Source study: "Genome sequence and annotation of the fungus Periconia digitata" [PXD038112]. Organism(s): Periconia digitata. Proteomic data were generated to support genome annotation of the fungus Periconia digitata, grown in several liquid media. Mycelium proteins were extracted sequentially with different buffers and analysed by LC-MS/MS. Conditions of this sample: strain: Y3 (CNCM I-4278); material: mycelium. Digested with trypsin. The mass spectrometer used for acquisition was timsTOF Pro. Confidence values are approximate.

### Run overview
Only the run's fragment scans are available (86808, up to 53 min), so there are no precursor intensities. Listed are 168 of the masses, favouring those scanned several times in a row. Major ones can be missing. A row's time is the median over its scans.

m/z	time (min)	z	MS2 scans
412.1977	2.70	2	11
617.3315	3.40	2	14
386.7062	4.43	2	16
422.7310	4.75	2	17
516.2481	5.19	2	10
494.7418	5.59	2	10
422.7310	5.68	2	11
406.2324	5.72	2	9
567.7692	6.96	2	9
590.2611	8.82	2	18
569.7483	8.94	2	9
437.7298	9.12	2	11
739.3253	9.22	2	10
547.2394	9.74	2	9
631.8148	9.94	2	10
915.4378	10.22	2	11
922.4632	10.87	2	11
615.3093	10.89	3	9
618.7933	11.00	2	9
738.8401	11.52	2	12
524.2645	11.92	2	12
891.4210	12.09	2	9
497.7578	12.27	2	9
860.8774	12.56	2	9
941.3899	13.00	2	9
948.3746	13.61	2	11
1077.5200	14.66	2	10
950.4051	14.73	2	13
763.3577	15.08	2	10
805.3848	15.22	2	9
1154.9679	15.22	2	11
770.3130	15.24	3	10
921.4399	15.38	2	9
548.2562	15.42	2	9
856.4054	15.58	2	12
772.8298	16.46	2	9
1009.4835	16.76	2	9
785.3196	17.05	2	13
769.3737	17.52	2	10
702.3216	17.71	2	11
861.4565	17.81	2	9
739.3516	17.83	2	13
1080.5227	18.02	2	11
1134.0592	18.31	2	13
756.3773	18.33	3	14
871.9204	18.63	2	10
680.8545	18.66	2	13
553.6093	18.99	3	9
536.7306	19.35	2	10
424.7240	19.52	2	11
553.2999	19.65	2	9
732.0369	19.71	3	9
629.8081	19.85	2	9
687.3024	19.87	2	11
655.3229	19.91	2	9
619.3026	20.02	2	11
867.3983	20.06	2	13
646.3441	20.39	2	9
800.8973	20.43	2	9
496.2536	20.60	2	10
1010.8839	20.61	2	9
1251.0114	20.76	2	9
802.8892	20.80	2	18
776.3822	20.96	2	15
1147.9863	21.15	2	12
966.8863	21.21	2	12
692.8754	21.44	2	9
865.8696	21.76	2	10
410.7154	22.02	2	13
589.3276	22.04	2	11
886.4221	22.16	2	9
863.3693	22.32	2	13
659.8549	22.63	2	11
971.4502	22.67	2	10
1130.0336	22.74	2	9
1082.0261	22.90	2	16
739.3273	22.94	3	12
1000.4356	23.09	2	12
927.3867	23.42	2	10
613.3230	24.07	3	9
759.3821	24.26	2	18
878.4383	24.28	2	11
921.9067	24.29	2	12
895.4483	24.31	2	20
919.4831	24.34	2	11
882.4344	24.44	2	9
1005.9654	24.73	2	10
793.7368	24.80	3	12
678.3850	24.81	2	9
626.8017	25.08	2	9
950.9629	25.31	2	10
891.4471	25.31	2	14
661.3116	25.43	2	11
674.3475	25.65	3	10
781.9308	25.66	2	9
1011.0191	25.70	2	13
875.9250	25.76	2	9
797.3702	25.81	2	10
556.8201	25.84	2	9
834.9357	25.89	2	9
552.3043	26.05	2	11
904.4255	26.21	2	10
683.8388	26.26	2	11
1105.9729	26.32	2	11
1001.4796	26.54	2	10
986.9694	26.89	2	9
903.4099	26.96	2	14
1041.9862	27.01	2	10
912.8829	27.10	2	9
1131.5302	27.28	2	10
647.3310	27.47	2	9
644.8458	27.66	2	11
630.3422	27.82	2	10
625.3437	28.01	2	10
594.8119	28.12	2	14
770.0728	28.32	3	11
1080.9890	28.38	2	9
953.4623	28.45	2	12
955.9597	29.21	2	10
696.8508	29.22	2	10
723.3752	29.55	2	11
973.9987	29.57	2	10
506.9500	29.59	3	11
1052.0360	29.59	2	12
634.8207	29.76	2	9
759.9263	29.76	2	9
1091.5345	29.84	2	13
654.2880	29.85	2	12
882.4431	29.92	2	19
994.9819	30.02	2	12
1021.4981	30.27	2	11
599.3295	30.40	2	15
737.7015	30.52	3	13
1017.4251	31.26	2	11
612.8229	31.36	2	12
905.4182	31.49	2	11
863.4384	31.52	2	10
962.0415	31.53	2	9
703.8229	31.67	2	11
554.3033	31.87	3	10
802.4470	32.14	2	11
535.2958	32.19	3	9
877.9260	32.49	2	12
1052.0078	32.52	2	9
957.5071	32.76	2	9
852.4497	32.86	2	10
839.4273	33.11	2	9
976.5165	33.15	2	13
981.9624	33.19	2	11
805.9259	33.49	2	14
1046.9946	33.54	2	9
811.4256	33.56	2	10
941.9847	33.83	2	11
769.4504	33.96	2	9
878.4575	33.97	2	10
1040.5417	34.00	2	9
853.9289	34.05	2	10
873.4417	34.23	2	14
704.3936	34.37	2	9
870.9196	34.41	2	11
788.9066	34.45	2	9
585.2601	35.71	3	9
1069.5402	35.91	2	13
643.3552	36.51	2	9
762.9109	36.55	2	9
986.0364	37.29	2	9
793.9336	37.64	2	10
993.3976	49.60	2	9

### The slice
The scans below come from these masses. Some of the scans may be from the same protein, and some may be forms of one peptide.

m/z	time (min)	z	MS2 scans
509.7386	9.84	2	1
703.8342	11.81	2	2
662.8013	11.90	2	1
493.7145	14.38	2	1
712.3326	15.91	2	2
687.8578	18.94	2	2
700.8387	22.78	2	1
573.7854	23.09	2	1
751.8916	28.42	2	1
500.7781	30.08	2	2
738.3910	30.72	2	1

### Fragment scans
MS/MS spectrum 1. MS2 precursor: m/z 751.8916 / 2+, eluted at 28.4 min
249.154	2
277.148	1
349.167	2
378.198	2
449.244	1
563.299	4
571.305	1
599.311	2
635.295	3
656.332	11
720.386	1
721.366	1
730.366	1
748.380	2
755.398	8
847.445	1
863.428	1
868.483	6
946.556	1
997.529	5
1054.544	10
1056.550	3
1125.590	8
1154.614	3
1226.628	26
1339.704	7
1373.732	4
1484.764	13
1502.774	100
ID: YLTAGELVGHLSDK
Estimated probability: 99%
Also possible: nothing close
Source protein: Uncharacterized protein (PDIGIT_LOCUS13773, A0A9W4UTS6)
Explained peaks:
y3: 349.167
y5: 599.311
y6: 656.332
y7: 755.398
y8: 868.483
y9: 997.529
y10: 1054.544
y11: 1125.590
y11(2+): 563.299
y12: 1226.628
y13: 1339.704
b2: 277.148
b3: 378.198
b4: 449.244
b6: 635.295
b7: 748.380
b8: 847.445
b11: 1154.614
b7-H2O: 730.366
a2: 249.154
a7: 720.386
precursor: 1502.774

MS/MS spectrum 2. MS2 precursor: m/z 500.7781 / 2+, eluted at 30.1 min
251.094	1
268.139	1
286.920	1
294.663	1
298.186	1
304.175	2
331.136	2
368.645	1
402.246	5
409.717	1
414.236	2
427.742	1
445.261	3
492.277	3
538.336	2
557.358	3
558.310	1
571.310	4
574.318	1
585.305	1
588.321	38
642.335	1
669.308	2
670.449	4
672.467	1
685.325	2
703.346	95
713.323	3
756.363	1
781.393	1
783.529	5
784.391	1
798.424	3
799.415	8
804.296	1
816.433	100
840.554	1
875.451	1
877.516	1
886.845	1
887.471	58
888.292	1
ID: LALDWVQR
Estimated probability: 99%
Also possible: nothing close
Source protein: Carboxylic ester hydrolase (PDIGIT_LOCUS2708, A0A9W4U7A7)
Explained peaks:
y3: 402.246
y4: 588.321
y4(2+): 294.663
y5: 703.346
y6: 816.433
y7: 887.471
y5-H2O: 685.325
y6-H2O: 798.424
y6-NH3: 799.415

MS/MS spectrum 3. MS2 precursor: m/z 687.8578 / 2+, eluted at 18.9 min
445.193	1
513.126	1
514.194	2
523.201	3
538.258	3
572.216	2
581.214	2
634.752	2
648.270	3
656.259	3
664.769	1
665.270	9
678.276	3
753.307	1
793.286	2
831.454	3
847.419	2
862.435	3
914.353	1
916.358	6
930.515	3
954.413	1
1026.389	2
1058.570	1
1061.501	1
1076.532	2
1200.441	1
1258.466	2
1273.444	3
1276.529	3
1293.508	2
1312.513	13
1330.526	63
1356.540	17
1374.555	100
ID: AGSTQVSAEAAAALK
Estimated probability: 60%
Also possible: anything else (40%)
Source protein: FCP1 homology domain-containing protein (PDIGIT_LOCUS11201, A0A9W4UK24), if the peptide is right
Explained peaks:
y9: 831.454
y10: 930.515
y11: 1058.570

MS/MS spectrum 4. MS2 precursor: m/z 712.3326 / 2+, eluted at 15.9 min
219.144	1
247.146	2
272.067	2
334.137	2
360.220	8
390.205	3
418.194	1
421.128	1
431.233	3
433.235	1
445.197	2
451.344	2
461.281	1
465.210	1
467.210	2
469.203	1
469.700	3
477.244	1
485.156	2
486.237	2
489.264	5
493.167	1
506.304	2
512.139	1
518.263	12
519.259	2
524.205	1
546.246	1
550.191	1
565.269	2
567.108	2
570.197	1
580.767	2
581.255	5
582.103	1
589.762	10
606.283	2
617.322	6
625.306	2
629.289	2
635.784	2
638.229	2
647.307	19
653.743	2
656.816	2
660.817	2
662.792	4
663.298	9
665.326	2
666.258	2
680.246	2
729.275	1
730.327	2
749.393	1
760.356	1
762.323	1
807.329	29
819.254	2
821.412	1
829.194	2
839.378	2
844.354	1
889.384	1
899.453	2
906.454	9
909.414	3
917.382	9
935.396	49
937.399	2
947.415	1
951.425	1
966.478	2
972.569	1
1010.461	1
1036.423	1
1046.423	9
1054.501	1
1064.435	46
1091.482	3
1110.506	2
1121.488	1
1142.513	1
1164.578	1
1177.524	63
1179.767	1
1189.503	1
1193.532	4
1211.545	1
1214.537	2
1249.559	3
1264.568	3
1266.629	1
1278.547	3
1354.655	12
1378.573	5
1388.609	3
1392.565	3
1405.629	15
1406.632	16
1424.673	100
ID: VFLEQC[+57.0215]ESQQR
Estimated probability: 99%
Also possible: nothing close
Source protein: Uncharacterized protein (PDIGIT_LOCUS13773, A0A9W4UTS6)
Explained peaks:
y3: 431.233
y4: 518.263
y5: 647.307
y6: 807.329
y7: 935.396
y8: 1064.435
y9: 1177.524
y10(2+): 662.792
b2: 247.146
b3: 360.220
b4: 489.264
b5: 617.322
b9: 1121.488
b10: 1249.559
y5-H2O: 629.289
y7-H2O: 917.382
y8-H2O: 1046.423
y8-NH3(2+): 524.205
b7-NH3: 889.384
a2: 219.144

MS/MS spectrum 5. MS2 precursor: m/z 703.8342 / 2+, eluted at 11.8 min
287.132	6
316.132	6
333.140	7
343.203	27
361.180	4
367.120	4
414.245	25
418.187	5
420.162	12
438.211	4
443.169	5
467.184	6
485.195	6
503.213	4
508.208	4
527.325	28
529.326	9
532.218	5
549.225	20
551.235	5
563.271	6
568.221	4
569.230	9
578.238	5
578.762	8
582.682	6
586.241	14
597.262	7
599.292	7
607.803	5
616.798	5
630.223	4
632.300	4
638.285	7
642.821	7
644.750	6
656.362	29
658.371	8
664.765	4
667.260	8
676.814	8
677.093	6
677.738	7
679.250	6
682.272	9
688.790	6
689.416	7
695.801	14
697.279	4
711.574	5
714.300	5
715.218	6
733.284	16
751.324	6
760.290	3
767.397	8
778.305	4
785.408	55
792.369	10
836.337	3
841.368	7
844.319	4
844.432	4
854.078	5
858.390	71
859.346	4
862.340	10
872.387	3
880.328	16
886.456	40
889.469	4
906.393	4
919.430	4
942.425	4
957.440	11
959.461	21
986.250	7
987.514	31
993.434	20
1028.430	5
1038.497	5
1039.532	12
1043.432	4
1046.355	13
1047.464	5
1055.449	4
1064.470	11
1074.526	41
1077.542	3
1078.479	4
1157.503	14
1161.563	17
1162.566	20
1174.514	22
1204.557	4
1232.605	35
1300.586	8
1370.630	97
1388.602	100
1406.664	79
ID: SSASSTTEEIAPAR
Estimated probability: 99%
Also possible: nothing close
Source protein: FCP1 homology domain-containing protein (PDIGIT_LOCUS11201, A0A9W4UK24)
Explained peaks:
y3: 343.203
y4: 414.245
y5: 527.325
y6: 656.362
y7: 785.408
y8: 886.456
y9: 987.514
y10: 1074.526
y11: 1161.563
y12: 1232.605
y12(2+): 616.798
b4: 333.140
b5: 420.162
b8: 751.324
b10: 993.434
b11: 1064.470
y7-H2O: 767.397
y12-H2O(2+): 607.803
b6-H2O: 503.213
b8-H2O: 733.284
b9-H2O: 862.340
precursor: 1406.664
y11 13C: 1162.566

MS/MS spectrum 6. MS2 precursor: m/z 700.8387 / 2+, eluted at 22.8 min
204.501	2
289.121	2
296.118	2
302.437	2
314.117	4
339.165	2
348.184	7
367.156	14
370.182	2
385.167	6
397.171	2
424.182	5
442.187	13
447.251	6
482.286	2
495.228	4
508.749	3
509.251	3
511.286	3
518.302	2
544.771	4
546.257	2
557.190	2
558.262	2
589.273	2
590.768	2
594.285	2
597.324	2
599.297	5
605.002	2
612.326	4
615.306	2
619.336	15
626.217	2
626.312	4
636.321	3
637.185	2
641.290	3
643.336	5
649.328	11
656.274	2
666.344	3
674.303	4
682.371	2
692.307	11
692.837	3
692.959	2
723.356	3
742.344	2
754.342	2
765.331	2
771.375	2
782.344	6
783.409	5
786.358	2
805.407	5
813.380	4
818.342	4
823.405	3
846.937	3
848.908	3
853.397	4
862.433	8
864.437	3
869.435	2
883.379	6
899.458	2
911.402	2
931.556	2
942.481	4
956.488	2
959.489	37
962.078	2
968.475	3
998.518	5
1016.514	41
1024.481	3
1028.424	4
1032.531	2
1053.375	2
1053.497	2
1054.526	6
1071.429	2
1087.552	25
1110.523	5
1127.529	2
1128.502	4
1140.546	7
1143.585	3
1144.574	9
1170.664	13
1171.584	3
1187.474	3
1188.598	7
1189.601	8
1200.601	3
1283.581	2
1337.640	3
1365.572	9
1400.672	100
ID: DPTAGPGWTAVGSGK
Estimated probability: 99%
Also possible: nothing close
Source protein: Carboxylic ester hydrolase (PDIGIT_LOCUS2708, A0A9W4U7A7)
Explained peaks:
y4: 348.184
y5: 447.251
y6: 518.302
y7: 619.336
y8: 805.407
y9: 862.433
y10: 959.489
y11: 1016.514
y11(2+): 508.749
y12: 1087.552
y13: 1188.598
y14(2+): 643.336
b4: 385.167
b5: 442.187
b8: 782.344
b9: 883.379
b11: 1053.497
b12: 1110.523
y10-NH3: 942.481
y11-H2O: 998.518
y13-NH3: 1171.584
b3-H2O: 296.118
b4-H2O: 367.156
b5-H2O: 424.182
precursor: 1400.672
y13 13C: 1189.601

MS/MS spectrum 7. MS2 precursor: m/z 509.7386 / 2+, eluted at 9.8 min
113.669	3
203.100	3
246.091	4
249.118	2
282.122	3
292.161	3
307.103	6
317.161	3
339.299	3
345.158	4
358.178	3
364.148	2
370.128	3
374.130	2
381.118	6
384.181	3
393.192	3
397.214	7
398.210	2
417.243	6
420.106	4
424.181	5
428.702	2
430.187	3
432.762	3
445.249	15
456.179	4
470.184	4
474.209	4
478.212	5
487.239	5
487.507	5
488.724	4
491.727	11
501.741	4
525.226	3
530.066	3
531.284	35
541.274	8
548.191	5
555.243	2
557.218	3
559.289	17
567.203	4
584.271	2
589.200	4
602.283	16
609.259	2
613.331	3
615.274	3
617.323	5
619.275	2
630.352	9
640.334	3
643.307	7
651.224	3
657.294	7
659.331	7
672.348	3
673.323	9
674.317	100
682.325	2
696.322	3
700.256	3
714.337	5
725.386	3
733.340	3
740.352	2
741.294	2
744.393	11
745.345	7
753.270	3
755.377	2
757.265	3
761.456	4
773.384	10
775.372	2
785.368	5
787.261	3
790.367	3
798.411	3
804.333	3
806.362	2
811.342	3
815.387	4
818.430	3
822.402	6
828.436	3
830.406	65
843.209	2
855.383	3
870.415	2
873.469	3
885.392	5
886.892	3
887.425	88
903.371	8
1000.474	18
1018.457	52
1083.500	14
ID: MGGVDNVNGR
Estimated probability: 99%
Also possible: nothing close
Source protein: Uncharacterized protein (PDIGIT_LOCUS13773, A0A9W4UTS6)
Explained peaks:
y4: 445.249
y5: 559.289
y6: 674.317
y7: 773.384
y8: 830.406
y9: 887.425
b3: 246.091
b4: 345.158
y6-NH3: 657.294
y7-H2O: 755.377
a4: 317.161

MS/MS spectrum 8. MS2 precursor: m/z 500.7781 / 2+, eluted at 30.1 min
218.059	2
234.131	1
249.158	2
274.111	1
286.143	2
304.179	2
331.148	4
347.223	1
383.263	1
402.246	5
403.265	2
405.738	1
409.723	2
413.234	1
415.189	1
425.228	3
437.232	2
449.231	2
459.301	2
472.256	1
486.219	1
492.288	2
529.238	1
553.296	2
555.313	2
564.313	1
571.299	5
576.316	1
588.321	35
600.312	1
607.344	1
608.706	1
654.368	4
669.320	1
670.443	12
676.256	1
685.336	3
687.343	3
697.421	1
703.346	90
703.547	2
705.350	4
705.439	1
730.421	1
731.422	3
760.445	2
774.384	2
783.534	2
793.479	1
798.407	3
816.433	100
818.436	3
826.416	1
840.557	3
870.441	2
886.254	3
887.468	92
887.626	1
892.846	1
Same precursor as scan 2 and at about the same time. Shared peaks include that scan's y3, y4, y5, y6 and y7.
ID: LALDWVQR
Estimated probability: 99%
Also possible: nothing close
Source protein: Carboxylic ester hydrolase (PDIGIT_LOCUS2708, A0A9W4U7A7)
Explained peaks:
y3: 402.246
y4: 588.321
y5: 703.346
y6: 816.433
y7: 887.468
b4: 413.234
y4-NH3: 571.299
y5-H2O: 685.336
y7-NH3: 870.441
int DWVQ: 529.238

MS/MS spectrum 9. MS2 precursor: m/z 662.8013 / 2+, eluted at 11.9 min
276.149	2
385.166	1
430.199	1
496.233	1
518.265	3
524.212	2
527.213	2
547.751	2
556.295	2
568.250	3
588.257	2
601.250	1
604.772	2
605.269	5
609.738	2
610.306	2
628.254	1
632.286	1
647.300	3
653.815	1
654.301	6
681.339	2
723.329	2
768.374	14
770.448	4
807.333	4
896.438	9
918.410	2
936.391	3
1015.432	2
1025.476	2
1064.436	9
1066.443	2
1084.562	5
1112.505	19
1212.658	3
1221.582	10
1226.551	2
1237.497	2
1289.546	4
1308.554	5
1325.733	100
Against scan 4, this peptide measures about 99.06 Da lighter. Recurring here: scan 4's y5 and y8. Moved by the same mass: scan 4's b5 to 518.265 (b4 here).
ID: FLEQC[+57.0215]ESQQR
Estimated probability: 55%
Also possible: anything else (45%)
Source protein: Uncharacterized protein (PDIGIT_LOCUS13773, A0A9W4UTS6), if the peptide is right
Explained peaks:
y5: 647.300
y8: 1064.436
b4: 518.265
b6: 807.333
y8-NH3(2+): 524.212

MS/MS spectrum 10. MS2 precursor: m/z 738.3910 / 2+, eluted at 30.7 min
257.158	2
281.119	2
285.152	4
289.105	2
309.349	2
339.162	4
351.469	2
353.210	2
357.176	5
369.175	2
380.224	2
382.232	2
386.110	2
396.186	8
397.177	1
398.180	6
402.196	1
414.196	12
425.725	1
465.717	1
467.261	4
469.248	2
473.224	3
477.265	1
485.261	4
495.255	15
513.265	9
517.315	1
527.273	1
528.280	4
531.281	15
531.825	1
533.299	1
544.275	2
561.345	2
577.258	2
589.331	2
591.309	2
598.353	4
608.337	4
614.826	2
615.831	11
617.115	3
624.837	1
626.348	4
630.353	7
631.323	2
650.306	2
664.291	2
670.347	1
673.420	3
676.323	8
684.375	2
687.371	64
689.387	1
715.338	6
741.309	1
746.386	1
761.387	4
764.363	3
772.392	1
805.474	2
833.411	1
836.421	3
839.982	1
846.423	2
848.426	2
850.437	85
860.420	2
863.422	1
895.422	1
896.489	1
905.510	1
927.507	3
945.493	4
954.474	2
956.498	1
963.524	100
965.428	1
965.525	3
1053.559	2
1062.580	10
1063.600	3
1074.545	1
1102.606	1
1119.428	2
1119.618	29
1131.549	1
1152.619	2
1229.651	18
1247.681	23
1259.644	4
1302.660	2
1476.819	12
ID: EVQGVIYGVENLR
Estimated probability: 99%
Also possible: nothing close
Source protein: Transfer RNA methyltransferase 82 (PDIGIT_LOCUS5200, A0A9W4XP49)
Explained peaks:
y4: 531.281
y5: 630.353
y6: 687.371
y7: 850.437
y7(2+): 425.725
y8: 963.524
y9: 1062.580
y10: 1119.618
y11: 1247.681
b3: 357.176
b4: 414.196
b5: 513.265
b6: 626.348
b8: 846.423
b9: 945.493
b10: 1074.545
y6-NH3: 670.347
y7-NH3: 833.411
y10-NH3: 1102.606
y11-H2O: 1229.651
y11-NH3(2+): 615.831
b3-H2O: 339.162
b4-H2O: 396.186
b4-NH3: 397.177
b5-H2O: 495.255
b6-H2O: 608.337
b7-NH3: 772.392
b9-H2O: 927.507
a6: 598.353
int VQG: 285.152

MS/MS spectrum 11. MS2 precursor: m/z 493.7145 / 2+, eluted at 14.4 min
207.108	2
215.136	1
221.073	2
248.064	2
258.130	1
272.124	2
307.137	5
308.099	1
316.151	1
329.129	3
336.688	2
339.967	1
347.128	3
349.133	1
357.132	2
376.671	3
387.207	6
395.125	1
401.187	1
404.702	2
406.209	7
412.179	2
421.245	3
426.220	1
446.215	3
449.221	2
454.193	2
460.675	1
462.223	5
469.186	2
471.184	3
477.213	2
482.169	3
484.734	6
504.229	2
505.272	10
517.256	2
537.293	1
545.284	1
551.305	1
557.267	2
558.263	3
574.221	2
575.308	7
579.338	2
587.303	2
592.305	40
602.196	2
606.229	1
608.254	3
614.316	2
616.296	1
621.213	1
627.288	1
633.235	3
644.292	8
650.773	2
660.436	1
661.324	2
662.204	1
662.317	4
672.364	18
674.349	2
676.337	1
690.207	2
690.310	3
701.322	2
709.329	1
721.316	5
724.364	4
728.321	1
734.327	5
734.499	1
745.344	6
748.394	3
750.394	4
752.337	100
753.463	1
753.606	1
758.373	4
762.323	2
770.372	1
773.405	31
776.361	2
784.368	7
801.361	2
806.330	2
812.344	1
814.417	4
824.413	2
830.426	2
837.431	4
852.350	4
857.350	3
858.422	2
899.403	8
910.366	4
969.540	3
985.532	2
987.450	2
ID: SFC[+57.0215]SVVC[+57.0215]K
Estimated probability: 90%
Also possible: nothing close
Source protein: Uncharacterized protein (PDIGIT_LOCUS13773, A0A9W4UTS6)
Explained peaks:
y2: 307.137
y3: 406.209
y4: 505.272
y5: 592.305
y6: 752.337
y6(2+): 376.671
y7: 899.403
b4: 482.169
y6-H2O: 734.327
a2: 207.108

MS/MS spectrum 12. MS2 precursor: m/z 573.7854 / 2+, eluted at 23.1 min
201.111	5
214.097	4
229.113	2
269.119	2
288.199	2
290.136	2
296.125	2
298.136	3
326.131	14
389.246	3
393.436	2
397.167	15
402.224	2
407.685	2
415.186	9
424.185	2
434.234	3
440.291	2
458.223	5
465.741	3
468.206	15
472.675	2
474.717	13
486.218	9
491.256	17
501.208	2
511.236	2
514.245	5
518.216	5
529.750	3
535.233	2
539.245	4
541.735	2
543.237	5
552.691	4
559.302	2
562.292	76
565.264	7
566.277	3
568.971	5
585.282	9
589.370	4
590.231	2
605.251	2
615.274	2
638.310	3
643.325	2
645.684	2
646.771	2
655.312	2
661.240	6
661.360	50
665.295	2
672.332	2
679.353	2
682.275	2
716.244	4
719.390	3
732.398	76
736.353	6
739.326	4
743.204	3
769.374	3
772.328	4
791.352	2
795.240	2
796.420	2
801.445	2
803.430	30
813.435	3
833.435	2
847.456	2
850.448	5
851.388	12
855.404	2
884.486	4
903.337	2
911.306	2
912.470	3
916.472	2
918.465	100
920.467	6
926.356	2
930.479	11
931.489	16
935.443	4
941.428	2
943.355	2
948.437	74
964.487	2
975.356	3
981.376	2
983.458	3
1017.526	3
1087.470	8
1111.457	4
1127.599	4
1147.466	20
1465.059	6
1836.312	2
ID: EVDAAVAGWTK
Estimated probability: 99%
Also possible: nothing close
Source protein: Uncharacterized protein (PDIGIT_LOCUS13773, A0A9W4UTS6)
Explained peaks:
y3: 434.234
y4: 491.256
y5: 562.292
y6: 661.360
y7: 732.398
y8: 803.430
y8(2+): 402.224
y9: 918.465
y10: 1017.526
b2: 229.113
b4: 415.186
b5: 486.218
b6: 585.282
b3-H2O: 326.131
b4-H2O: 397.167
b5-H2O: 468.206
b7-H2O: 638.310
a5: 458.223
precursor-NH3(2+): 565.264

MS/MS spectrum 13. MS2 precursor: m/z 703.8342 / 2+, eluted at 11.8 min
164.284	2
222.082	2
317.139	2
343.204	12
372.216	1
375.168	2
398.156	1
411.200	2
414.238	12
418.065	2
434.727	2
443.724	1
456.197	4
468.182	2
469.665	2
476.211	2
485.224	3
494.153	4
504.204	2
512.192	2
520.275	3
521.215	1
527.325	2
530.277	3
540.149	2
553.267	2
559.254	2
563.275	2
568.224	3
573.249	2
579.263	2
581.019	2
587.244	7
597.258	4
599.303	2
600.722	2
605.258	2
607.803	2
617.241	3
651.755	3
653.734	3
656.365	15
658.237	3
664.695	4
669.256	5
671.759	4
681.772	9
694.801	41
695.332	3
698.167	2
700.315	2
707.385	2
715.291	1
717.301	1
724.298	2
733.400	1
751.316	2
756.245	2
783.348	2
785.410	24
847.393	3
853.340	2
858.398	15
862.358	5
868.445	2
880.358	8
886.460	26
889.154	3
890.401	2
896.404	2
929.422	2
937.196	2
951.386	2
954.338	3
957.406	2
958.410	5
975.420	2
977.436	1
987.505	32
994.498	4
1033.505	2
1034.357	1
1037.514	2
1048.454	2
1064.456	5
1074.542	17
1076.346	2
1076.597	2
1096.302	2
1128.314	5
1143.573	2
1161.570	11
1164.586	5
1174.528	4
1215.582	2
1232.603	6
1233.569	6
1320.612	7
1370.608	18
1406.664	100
The same precursor as scan 5 and at about the same time. Recurring here: scan 5's y5, y6, y7, y8, y9, y10, y11 and y12.
ID: SSASSTTEEIAPAR
Estimated probability: 99%
Also possible: nothing close
Source protein: FCP1 homology domain-containing protein (PDIGIT_LOCUS11201, A0A9W4UK24)
Explained peaks:
y3: 343.204
y4: 414.238
y5: 527.325
y6: 656.365
y7: 785.410
y8: 886.460
y8(2+): 443.724
y9: 987.505
y10: 1074.542
y11: 1161.570
y12: 1232.603
b6: 521.215
b8: 751.316
b9: 880.358
b11: 1064.456
y8-H2O: 868.445
y8-H2O(2+): 434.727
y11-H2O: 1143.573
y12-NH3: 1215.582
y12-H2O(2+): 607.803
b9-H2O: 862.358
b10-H2O: 975.420
precursor-NH3(2+): 695.332
precursor: 1406.664

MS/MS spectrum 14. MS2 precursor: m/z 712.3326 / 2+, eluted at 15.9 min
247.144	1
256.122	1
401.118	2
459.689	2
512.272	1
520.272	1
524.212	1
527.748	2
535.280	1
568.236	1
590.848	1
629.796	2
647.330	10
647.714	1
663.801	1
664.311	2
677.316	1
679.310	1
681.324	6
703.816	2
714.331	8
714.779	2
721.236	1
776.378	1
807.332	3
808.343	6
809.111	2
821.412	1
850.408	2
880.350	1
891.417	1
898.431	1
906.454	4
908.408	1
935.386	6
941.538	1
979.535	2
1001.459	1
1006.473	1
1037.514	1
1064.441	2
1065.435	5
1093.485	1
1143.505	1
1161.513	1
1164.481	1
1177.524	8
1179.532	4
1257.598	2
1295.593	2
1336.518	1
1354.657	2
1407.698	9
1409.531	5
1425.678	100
The same precursor as scan 4 and at about the same time. The peaks in common include scan 4's b2, y6, y8 and y9.
ID: VFLEQC[+57.0215]ESQQR
Estimated probability: 90%
Also possible: nothing close
Source protein: Uncharacterized protein (PDIGIT_LOCUS13773, A0A9W4UTS6)
Explained peaks:
y6: 807.332
y8: 1064.441
y9: 1177.524
b2: 247.144
y7-NH3(2+): 459.689
y8-NH3(2+): 524.212
precursor-NH3(2+): 703.816

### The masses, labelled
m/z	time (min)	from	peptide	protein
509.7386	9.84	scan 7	MGGVDNVNGR	Uncharacterized protein (A0A9W4UTS6)
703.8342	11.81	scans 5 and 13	SSASSTTEEIAPAR	FCP1 homology domain-containing protein (A0A9W4UK24)
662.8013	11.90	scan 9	FLEQC[+57.0215]ESQQR (uncertain)	Uncharacterized protein (A0A9W4UTS6), if the peptide is right
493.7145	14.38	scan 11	SFC[+57.0215]SVVC[+57.0215]K	Uncharacterized protein (A0A9W4UTS6)
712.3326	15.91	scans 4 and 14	VFLEQC[+57.0215]ESQQR	Uncharacterized protein (A0A9W4UTS6)
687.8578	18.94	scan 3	AGSTQVSAEAAAALK (uncertain)	FCP1 homology domain-containing protein (A0A9W4UK24), if the peptide is right
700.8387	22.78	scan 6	DPTAGPGWTAVGSGK	Carboxylic ester hydrolase (A0A9W4U7A7)
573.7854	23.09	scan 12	EVDAAVAGWTK	Uncharacterized protein (A0A9W4UTS6)
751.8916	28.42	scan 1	YLTAGELVGHLSDK	Uncharacterized protein (A0A9W4UTS6)
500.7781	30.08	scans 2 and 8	LALDWVQR	Carboxylic ester hydrolase (A0A9W4U7A7)
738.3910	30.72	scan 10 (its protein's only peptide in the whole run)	EVQGVIYGVENLR	Transfer RNA methyltransferase 82 (A0A9W4XP49) (rests on one peptide)

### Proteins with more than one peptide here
- Scans 1, 4, 7, 11, 12 and 14: 5 peptides of Uncharacterized protein (PDIGIT_LOCUS13773, A0A9W4UTS6). These scans cover residues 203-210, 246-269, 579-589 and 593-603 of its 607 residues. Scan 9 may belong here too.
- Scans 2, 6 and 8: 2 peptides of Carboxylic ester hydrolase (PDIGIT_LOCUS2708, A0A9W4U7A7). These scans cover residues 195-202 and 491-505 of its 545 residues.